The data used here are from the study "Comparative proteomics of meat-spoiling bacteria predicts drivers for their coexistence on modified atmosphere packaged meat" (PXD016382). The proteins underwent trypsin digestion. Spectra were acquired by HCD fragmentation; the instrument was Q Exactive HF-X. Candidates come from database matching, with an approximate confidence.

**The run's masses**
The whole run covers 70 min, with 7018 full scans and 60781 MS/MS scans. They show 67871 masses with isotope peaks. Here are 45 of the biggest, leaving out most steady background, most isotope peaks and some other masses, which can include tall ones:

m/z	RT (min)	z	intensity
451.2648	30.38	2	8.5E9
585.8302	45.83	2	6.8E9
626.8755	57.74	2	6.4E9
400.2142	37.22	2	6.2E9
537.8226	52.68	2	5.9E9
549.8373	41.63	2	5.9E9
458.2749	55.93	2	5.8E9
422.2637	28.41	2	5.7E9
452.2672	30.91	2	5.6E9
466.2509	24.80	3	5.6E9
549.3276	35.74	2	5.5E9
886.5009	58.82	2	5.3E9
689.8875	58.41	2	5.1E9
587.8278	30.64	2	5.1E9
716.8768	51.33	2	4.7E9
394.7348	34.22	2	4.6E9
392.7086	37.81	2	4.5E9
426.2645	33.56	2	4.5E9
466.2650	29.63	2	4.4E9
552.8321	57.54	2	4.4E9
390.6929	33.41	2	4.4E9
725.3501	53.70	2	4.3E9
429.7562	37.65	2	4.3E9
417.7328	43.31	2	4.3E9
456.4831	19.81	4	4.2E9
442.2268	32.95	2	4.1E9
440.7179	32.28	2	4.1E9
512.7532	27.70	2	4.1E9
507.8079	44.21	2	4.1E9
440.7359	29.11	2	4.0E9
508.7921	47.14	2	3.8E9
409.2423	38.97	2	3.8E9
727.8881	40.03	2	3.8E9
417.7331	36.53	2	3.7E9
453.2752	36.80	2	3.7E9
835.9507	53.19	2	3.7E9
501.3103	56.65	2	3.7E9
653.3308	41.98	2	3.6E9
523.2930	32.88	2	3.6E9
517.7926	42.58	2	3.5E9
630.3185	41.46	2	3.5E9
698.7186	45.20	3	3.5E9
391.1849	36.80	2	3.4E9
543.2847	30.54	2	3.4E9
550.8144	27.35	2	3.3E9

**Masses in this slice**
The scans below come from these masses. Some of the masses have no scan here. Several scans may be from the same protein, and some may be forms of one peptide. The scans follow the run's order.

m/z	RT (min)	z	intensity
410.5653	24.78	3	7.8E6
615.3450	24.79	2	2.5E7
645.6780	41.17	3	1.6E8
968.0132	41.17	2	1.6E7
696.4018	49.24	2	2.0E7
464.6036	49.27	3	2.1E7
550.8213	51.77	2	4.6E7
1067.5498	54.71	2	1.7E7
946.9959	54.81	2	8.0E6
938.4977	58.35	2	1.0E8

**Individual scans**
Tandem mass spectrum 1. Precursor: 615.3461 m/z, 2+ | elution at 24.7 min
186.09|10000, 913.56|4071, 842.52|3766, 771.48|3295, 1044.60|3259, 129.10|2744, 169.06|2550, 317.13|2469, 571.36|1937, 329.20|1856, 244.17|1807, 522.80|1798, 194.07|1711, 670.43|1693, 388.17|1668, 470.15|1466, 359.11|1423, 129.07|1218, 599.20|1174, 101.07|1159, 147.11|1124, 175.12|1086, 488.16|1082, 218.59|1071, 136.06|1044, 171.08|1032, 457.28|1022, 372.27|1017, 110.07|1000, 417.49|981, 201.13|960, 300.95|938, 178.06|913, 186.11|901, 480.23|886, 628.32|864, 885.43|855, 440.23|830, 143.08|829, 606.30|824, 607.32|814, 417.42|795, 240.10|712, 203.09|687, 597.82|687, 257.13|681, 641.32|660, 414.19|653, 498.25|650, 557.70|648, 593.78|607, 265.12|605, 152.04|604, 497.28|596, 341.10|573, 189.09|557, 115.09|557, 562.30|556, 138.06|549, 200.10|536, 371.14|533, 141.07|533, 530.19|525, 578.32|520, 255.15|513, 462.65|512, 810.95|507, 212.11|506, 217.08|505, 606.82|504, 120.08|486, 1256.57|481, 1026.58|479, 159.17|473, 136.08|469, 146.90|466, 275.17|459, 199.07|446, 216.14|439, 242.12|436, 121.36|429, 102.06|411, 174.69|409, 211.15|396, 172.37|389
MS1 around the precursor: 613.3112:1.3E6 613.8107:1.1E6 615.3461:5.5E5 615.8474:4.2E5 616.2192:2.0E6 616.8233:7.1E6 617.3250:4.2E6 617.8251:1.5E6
Peak assignments: imm(Q) at 101.07, int(AA-CO) at 115.09, y1-H2O at 129.10, int(AA) at 143.08, y1 at 147.11, b2-NH3 at 169.06, b2 at 186.09, int(AQ) at 200.10, int(TV) at 201.13, int(MA) at 203.09, y2 at 244.17, b3 at 317.13, b4-NH3 at 371.14, y3 at 372.27, b4 at 388.17, y9(2+) at 457.28, y10(2+) at 522.80, y5 at 571.36, y11-NH3(2+) at 578.32, b7-H2O at 641.32, y6 at 670.43, y7 at 771.48, y8 at 842.52, y9 at 913.56, y10-H2O at 1026.58, y10 at 1044.60
Candidate peptides:
1. GQMAATVAQKPK, 0.99
Source protein: D-ribose ABC transporter substrate-binding protein (KII88_04190, A0AB35FZ68)

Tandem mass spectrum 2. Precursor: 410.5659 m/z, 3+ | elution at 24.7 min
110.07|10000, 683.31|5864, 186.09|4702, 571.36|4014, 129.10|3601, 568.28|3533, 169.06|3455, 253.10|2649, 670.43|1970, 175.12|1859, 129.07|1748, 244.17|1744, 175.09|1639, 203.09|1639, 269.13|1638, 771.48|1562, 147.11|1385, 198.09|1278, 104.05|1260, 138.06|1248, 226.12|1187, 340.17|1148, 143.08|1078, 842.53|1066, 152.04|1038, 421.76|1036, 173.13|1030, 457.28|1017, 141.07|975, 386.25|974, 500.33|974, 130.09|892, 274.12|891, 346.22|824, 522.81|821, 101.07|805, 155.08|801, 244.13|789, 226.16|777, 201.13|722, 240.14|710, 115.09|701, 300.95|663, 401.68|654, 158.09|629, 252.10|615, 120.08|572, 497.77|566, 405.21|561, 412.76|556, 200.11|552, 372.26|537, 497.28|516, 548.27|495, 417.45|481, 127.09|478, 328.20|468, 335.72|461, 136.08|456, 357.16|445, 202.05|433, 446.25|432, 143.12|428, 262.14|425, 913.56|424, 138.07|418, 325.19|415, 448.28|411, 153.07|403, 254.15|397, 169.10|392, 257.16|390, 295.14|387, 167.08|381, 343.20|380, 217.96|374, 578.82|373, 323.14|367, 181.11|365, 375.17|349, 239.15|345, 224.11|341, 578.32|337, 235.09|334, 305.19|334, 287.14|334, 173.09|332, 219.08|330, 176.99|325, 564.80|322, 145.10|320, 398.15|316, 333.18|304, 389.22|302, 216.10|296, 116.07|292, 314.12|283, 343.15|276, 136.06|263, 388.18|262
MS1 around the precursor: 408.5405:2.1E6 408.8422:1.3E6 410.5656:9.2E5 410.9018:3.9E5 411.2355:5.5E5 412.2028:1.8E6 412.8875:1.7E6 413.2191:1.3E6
The same neutral mass as scan 1, in a different charge state and at about the same time. Shared peaks include that scan's y3, y5, y6, y7, y8, y9, y9(2+) and y10(2+).
Peak assignments: imm(Q) at 101.07, imm(M) at 104.05, y1-H2O at 129.10, y1-NH3 at 130.09, y1 at 147.11, a2 at 158.09, b2-NH3 at 169.06, b2 at 186.09, int(AAT-H2O) at 226.12, y2-H2O at 226.16, int(AAT) at 244.13, y2 at 244.17, int(MAA) at 274.12, int(AQK) at 328.20, y6(2+) at 335.72, int(AATV) at 343.20, y3 at 372.26, int(MAAT) at 375.17, y7(2+) at 386.25, y8-H2O(2+) at 412.76, y8(2+) at 421.76, y9-H2O(2+) at 448.28, y9(2+) at 457.28, y4 at 500.33, y10(2+) at 522.81, y5 at 571.36, y11-NH3(2+) at 578.32, y11-NH3(2+) iso1 at 578.82, y6 at 670.43, y7 at 771.48, y8 at 842.53, y9 at 913.56
Candidate peptides:
1. GQMAATVAQKPK, 0.99
Source protein: D-ribose ABC transporter substrate-binding protein (KII88_04190, A0AB35FZ68)

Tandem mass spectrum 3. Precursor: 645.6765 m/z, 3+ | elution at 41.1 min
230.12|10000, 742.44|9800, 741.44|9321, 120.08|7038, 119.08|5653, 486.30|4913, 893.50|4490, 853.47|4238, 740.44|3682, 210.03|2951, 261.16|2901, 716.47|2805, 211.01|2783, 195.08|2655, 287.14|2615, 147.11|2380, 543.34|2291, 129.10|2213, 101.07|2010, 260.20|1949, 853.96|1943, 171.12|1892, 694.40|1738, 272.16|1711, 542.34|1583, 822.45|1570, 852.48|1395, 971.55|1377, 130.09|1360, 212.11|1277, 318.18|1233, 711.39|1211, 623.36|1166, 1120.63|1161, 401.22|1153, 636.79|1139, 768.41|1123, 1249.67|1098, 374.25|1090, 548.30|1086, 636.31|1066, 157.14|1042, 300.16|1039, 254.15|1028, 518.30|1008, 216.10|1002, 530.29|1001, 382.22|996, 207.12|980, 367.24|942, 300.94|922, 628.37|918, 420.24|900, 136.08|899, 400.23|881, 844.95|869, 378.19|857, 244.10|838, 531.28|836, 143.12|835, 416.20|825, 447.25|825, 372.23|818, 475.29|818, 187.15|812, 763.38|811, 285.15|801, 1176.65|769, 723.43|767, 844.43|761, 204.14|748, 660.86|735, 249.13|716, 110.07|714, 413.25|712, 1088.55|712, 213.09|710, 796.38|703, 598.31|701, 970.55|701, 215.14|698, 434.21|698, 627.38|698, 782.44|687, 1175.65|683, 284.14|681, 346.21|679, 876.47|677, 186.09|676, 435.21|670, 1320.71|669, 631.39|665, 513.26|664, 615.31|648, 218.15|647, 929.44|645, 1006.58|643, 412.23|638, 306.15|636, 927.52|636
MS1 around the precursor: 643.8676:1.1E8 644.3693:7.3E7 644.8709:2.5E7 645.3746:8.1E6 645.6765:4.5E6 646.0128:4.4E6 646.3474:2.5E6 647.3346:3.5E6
Peak assignments: imm(Q) at 101.07, imm(H) at 110.07, y1-H2O at 129.10, y1-NH3 at 130.09, y1 at 147.11, b2-H2O at 212.11, b2-NH3 at 213.09, b2 at 230.12, y2 at 260.20, b3 at 287.14, a4 at 372.23, b4-H2O at 382.22, b4 at 400.23, y8(2+) at 447.25, y4 at 486.30, y5 at 623.36, y12(2+) at 660.86, y6 at 694.40, y13(2+) at 711.39, y14(2+) at 768.41, y7 at 822.45, y16-NH3(2+) at 844.95, y16(2+) at 853.47, y8-NH3 at 876.47, y8 at 893.50, b9 at 929.44, y9 at 1006.58, y10 at 1120.63, y11 at 1249.67, y12 at 1320.71
Candidate peptides:
1. TQGLNTAENIAQAHPEIK, 0.99
Source protein: D-ribose ABC transporter substrate-binding protein (KII88_04190, A0AB35FZ68)

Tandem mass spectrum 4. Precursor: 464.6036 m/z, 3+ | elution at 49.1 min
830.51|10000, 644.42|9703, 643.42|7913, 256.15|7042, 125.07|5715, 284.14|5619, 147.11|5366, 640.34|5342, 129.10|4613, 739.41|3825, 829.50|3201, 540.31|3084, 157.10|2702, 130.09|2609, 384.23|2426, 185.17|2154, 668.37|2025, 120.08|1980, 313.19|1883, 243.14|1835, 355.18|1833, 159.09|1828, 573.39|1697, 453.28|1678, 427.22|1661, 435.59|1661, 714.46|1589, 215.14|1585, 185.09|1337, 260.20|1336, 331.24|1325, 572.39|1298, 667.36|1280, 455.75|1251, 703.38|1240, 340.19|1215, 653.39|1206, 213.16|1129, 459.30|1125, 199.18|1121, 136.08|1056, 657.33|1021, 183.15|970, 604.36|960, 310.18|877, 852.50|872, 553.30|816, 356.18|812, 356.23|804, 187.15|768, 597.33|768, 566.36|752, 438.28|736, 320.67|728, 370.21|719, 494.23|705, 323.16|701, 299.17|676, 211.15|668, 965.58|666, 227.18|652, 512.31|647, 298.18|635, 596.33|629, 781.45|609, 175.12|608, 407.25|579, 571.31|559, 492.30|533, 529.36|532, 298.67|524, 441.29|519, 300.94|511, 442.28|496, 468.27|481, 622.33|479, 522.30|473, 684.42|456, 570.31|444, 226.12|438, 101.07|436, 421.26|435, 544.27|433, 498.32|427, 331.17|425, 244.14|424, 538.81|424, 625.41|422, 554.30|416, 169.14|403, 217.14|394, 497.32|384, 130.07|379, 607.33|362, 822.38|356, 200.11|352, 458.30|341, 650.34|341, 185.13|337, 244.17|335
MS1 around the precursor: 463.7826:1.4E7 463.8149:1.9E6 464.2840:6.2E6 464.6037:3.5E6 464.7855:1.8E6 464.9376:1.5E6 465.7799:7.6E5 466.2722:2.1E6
Peak assignments: y1-H2O at 129.10, y1-NH3 at 130.09, imm(Y) at 136.08, y1 at 147.11, a2 at 157.10, b2 at 185.09, b3 at 298.18, y2 at 310.18, y5(2+) at 320.67, int(SDK) at 331.17, int(PLE) at 340.19, y6(2+) at 370.21, b4 at 427.22, y11(3+) at 435.59, y3 at 438.28, int(PLEL) at 453.28, int(SDKY) at 494.23, a5 at 512.31, b5-H2O at 522.30, y9-H2O(2+) at 538.81, b5 at 540.31, y4 at 553.30, int(PLELI) at 566.36, y10(2+) at 604.36, y5 at 640.34, b6 at 653.39, y6 at 739.41, y7 at 852.50, y8 at 965.58
Candidate peptides:
1. SPLELIVSDKYK, 0.99
Source protein: D-ribose ABC transporter substrate-binding protein (KII88_04190, A0AB35FZ68)

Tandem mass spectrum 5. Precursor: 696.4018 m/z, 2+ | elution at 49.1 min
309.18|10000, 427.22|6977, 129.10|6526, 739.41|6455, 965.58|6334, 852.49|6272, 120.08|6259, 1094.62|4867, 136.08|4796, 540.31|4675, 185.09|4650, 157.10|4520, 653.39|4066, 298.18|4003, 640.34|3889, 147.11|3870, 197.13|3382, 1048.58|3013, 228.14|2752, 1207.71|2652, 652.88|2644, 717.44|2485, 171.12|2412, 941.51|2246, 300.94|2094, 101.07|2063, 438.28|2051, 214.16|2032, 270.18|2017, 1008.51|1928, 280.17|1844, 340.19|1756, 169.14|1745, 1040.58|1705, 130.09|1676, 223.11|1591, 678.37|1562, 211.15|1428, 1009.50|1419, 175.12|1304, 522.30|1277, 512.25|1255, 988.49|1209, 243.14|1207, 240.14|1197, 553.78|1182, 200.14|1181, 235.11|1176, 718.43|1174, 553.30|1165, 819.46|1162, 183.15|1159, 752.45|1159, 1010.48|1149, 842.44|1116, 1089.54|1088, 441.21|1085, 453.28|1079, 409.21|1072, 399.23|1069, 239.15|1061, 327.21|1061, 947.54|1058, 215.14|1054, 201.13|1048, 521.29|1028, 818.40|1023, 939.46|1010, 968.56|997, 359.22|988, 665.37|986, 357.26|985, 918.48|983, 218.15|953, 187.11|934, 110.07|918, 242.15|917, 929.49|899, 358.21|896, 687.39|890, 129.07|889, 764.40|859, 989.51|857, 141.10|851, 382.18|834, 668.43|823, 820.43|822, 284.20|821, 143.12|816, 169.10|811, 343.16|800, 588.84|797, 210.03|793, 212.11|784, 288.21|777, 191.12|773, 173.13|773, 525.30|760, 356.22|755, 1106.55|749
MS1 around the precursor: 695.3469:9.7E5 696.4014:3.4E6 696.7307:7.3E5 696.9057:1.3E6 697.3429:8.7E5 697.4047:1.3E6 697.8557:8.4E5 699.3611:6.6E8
The same neutral mass as scan 4, in a different charge state and at about the same time. Recurring here: scan 4's b5, b6, y1, y4, y5, y6, y7 and y8.
Peak assignments: y1-H2O at 129.10, y1-NH3 at 130.09, imm(Y) at 136.08, y1 at 147.11, a2 at 157.10, int(VS-H2O) at 169.10, int(PL-CO) at 183.15, b2 at 185.09, int(VS) at 187.11, int(PL) at 211.15, int(LE-CO) at 215.14, int(LE) at 243.14, a3 at 270.18, b3-H2O at 280.17, b3 at 298.18, int(PLE) at 340.19, int(LEL) at 356.22, a4 at 399.23, b4-H2O at 409.21, b4 at 427.22, int(PLEL) at 453.28, b5-H2O at 522.30, b5 at 540.31, y4 at 553.30, y5 at 640.34, y11(2+) at 652.88, b6 at 653.39, p-H2O(2+) at 687.39, y6 at 739.41, y7 at 852.49, y8 at 965.58, y9 at 1094.62, y10 at 1207.71
Candidate peptides:
1. SPLELIVSDKYK, 0.99
Source protein: D-ribose ABC transporter substrate-binding protein (KII88_04190, A0AB35FZ68)

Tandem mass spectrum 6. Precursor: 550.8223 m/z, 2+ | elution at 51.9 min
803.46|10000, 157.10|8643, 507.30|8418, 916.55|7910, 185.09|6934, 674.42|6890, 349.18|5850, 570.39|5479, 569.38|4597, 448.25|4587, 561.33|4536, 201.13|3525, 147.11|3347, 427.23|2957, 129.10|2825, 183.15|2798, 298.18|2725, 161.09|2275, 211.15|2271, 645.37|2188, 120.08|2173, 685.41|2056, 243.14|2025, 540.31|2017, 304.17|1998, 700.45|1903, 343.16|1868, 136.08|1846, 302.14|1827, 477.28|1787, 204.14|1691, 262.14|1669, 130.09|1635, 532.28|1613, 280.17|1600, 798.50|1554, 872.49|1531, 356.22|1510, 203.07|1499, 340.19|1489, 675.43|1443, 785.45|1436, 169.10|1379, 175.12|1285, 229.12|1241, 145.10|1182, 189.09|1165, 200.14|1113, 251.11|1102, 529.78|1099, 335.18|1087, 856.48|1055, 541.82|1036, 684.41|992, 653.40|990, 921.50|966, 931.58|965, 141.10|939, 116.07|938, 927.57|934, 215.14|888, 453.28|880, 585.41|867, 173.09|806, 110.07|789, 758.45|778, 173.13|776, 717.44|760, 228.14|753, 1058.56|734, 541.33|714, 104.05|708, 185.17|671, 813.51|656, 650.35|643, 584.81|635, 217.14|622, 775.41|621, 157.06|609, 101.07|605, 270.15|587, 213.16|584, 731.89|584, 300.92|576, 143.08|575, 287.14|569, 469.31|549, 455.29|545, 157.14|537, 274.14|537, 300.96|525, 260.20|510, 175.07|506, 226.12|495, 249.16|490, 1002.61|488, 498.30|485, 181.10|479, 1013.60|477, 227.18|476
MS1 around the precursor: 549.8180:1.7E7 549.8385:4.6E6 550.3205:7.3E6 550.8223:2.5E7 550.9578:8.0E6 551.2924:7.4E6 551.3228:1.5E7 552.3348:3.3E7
Against scan 4, this peptide measures about 291.16 Da lighter. Shared peaks include that scan's b2, b3, b4, b5, b6 and y1. Moved by the same mass: that scan's y4 to 262.14 (y2 here), y5 to 349.18 (y3 here), y6 to 448.25 (y4 here), y7 to 561.33 (y5 here), y8 to 674.42 (y6 here).
Peak assignments: y1-H2O at 129.10, y1-NH3 at 130.09, y1 at 147.11, a2 at 157.10, int(SD-CO) at 175.07, int(PL-CO) at 183.15, b2 at 185.09, int(IV-CO) at 185.17, int(SD) at 203.07, int(PL) at 211.15, int(IV) at 213.16, int(LE-CO) at 215.14, int(LI) at 227.18, int(LE) at 243.14, y2 at 262.14, b3-H2O at 280.17, b3 at 298.18, int(VSD) at 302.14, int(PLE) at 340.19, y3 at 349.18, int(LEL) at 356.22, b4 at 427.23, y4 at 448.25, int(PLEL) at 453.28, int(ELIV) at 455.29, int(LELI) at 469.31, y9-H2O(2+) at 498.30, y9(2+) at 507.30, b5 at 540.31, p-H2O(2+) at 541.82, y5 at 561.33, b6 at 653.40, y6 at 674.42, y7-H2O at 785.45, y7 at 803.46, y8 at 916.55, y9 at 1013.60
Candidate peptides:
1. SPLELIVSDK, 0.99
Source protein: D-ribose ABC transporter substrate-binding protein (KII88_04190, A0AB35FZ68)
Probably co-isolated: DINLIIDER (2+, m/z 550.81): y1 at 175.12, b2 at 229.12, y2 at 304.17, b3 at 343.16, y4 at 532.28, y5 at 645.37, y6 at 758.45, y7 at 872.49

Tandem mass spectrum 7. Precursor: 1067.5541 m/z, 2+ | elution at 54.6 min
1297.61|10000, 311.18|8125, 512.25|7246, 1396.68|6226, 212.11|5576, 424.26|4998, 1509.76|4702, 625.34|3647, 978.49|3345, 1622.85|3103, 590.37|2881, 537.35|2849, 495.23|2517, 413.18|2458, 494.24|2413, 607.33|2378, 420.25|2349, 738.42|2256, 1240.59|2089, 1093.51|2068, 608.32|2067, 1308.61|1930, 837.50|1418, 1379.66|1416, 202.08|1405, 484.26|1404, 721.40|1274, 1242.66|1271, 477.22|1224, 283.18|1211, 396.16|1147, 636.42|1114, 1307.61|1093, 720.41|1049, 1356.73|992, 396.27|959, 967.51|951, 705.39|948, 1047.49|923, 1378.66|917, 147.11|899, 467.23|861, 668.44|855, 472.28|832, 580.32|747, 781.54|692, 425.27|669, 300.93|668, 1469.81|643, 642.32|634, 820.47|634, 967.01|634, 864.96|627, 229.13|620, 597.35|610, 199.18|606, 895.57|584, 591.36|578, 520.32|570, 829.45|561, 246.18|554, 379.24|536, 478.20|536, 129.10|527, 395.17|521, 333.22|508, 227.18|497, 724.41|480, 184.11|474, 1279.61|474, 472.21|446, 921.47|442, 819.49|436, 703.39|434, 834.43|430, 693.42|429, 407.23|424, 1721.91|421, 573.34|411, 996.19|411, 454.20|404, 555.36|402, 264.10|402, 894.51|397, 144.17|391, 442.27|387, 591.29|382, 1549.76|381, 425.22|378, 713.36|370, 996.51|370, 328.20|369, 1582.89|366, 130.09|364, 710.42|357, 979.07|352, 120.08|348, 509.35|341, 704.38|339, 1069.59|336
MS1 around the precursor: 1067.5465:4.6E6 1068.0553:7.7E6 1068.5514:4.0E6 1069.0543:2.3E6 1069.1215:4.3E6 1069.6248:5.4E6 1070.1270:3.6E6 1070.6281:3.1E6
Peak assignments: imm(F) at 120.08, y1-H2O at 129.10, y1-NH3 at 130.09, y1 at 147.11, int(NP-CO) at 184.11, int(II-CO) at 199.18, b2 at 202.08, int(NP) at 212.11, int(II) at 227.18, y2 at 246.18, int(PNV) at 311.18, y3 at 333.22, b4-H2O at 395.17, b4-NH3 at 396.16, b4 at 413.18, y4 at 420.25, int(PNVI) at 424.26, int(NPNV) at 425.22, a5 at 484.26, b5-H2O at 494.24, b5-NH3 at 495.23, b5 at 512.25, int(PNVII) at 537.35, a6 at 597.35, b6-H2O at 607.33, b6-NH3 at 608.32, b6 at 625.34, int(PNVIIV) at 636.42, y7 at 705.39, b7-H2O at 720.41, b7-NH3 at 721.40, b7 at 738.42, b8-H2O at 819.49, b8-NH3 at 820.47, y8 at 834.43, b8 at 837.50, b9 at 894.51, y9 at 921.47, y19(2+) at 967.01, y19(2+) iso1 at 967.51, y10 at 978.49, y11 at 1093.51, y12 at 1240.59, y13 at 1297.61, y14-H2O at 1378.66, y14-NH3 at 1379.66, y14 at 1396.68, y15 at 1509.76, y16 at 1622.85, y17 at 1721.91
Candidate peptides:
1. SNPNVIIVGFDGSEDGISSVK, 0.99
Source protein: D-ribose ABC transporter substrate-binding protein (KII88_04190, A0AB35FZ68)

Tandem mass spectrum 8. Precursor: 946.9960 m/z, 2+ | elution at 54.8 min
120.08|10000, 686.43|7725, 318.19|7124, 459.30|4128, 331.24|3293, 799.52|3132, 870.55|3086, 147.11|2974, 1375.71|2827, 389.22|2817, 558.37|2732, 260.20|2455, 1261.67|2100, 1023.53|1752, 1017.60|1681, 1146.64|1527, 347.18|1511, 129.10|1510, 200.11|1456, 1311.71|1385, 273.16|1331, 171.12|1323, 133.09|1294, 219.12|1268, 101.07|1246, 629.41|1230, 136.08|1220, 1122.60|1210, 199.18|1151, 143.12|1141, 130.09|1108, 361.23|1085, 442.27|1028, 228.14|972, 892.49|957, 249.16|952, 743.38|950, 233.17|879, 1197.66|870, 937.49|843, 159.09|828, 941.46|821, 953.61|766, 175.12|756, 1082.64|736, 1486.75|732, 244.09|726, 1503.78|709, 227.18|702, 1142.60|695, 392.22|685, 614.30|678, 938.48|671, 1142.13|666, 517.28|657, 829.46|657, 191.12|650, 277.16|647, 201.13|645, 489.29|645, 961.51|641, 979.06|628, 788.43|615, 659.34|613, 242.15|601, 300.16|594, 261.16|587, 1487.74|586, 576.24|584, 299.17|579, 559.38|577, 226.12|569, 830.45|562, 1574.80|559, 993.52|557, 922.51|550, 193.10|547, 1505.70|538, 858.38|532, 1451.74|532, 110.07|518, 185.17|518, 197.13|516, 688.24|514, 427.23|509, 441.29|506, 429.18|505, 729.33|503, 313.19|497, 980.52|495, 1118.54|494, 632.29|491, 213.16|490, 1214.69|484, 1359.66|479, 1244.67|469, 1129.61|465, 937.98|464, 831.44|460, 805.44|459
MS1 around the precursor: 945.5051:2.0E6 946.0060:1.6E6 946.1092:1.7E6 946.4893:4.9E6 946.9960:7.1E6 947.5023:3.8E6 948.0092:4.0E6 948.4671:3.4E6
Peak assignments: imm(Q) at 101.07, imm(F) at 120.08, y1-H2O at 129.10, y1-NH3 at 130.09, a2 at 143.12, y1 at 147.11, b2 at 171.12, int(FA-CO) at 191.12, int(AQ) at 200.11, int(FA) at 219.12, int(VQ) at 228.14, int(LF-CO) at 233.17, int(ALG) at 242.15, y2 at 260.20, int(LF) at 261.16, int(AVQ) at 299.17, int(QAL) at 313.19, b3 at 318.19, y3 at 331.24, int(FAQ) at 347.18, a4 at 361.23, b4 at 389.22, int(AQND) at 429.18, y4-H2O at 441.29, y4-NH3 at 442.27, y4 at 459.30, a5 at 489.29, b5 at 517.28, y5 at 558.37, b6-NH3 at 614.30, y6 at 629.41, y7 at 686.43, b7-NH3 at 729.33, y14-H2O(2+) at 743.38, y8 at 799.52, b8-NH3 at 858.38, y9 at 870.55, p-H2O(2+) at 937.49, p-NH3(2+) at 937.98, p-NH3(2+) iso1 at 938.48, y10 at 1017.60, y11-CH4SO at 1082.64, y11-NH3 at 1129.61, y11 at 1146.64, y12-CH4SO at 1197.66, y12 at 1261.67, y13-CH4SO at 1311.71, y13 at 1375.71, y14-NH3 at 1486.75, y14 at 1503.78, y15 at 1574.80
Candidate peptides:
1. GLFAQNDEM[+15.9949]ALGAVQALK as its M+1 isotope, 0.99
Source protein: D-ribose ABC transporter substrate-binding protein (KII88_04190, A0AB35FZ68)

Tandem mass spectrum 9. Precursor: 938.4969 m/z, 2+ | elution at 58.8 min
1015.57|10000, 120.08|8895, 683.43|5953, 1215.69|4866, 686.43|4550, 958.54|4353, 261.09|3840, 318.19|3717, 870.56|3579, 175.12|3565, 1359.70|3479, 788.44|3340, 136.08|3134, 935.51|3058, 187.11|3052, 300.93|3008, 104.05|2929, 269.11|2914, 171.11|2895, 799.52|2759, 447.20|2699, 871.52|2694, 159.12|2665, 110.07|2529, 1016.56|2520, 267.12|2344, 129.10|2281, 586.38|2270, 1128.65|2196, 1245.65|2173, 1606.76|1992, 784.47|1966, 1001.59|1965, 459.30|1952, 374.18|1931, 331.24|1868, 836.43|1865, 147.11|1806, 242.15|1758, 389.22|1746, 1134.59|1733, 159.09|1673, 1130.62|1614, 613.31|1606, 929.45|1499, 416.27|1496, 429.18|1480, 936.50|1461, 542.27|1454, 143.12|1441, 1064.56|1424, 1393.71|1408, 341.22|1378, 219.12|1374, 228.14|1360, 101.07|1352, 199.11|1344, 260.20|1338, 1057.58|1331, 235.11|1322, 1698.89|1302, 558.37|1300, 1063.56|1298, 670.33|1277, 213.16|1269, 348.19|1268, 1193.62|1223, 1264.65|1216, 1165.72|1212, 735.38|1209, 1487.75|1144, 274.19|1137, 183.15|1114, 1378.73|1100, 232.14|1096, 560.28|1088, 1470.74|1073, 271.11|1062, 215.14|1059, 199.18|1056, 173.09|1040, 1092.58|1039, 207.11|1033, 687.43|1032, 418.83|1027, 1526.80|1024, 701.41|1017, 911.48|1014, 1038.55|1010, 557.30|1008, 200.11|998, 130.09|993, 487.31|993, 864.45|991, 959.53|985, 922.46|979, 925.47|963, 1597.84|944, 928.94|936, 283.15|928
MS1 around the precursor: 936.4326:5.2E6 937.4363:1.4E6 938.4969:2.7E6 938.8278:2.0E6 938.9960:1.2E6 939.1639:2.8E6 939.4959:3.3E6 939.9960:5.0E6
Peak assignments: imm(Q) at 101.07, imm(M) at 104.05, imm(F) at 120.08, y1-H2O at 129.10, y1-NH3 at 130.09, a2 at 143.12, y1 at 147.11, b2 at 171.11, int(GAV) at 228.14, int(ALG) at 242.15, y2 at 260.20, b3 at 318.19, y3 at 331.24, int(LGAV) at 341.22, b4 at 389.22, y4 at 459.30, y11-NH3(2+) at 557.30, y5 at 558.37, b6-H2O at 613.31, y7 at 686.43, y14-H2O(2+) at 735.38, y8 at 799.52, y9 at 870.56, y10 at 1001.59, y11 at 1130.62, y12 at 1245.65, y13 at 1359.70, y14-NH3 at 1470.74, y14 at 1487.75
Candidate peptides:
1. GLFAQNDEMALGAVQALK, 0.99
Source protein: D-ribose ABC transporter substrate-binding protein (KII88_04190, A0AB35FZ68)

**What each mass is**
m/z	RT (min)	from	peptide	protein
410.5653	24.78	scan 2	GQMAATVAQKPK	D-ribose ABC transporter substrate-binding protein (A0AB35FZ68)
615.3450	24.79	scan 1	GQMAATVAQKPK	D-ribose ABC transporter substrate-binding protein (A0AB35FZ68)
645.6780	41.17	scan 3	TQGLNTAENIAQAHPEIK	D-ribose ABC transporter substrate-binding protein (A0AB35FZ68)
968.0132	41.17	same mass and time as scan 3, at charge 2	TQGLNTAENIAQAHPEIK	D-ribose ABC transporter substrate-binding protein (A0AB35FZ68)
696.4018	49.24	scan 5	SPLELIVSDKYK	D-ribose ABC transporter substrate-binding protein (A0AB35FZ68)
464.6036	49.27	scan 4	SPLELIVSDKYK	D-ribose ABC transporter substrate-binding protein (A0AB35FZ68)
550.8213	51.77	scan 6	SPLELIVSDK	D-ribose ABC transporter substrate-binding protein (A0AB35FZ68)
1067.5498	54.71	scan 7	SNPNVIIVGFDGSEDGISSVK	D-ribose ABC transporter substrate-binding protein (A0AB35FZ68)
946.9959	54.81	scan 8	GLFAQNDEM[+15.9949]ALGAVQALK as its M+1 isotope	D-ribose ABC transporter substrate-binding protein (A0AB35FZ68)
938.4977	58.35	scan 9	GLFAQNDEMALGAVQALK	D-ribose ABC transporter substrate-binding protein (A0AB35FZ68)

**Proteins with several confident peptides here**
- Scans 1, 2, 3, 4, 5, 6, 7, 8 and 9: 6 peptides of D-ribose ABC transporter substrate-binding protein (KII88_04190, A0AB35FZ68). These scans cover residues 213-269, 271-282 and 307-318 of its 318 residues.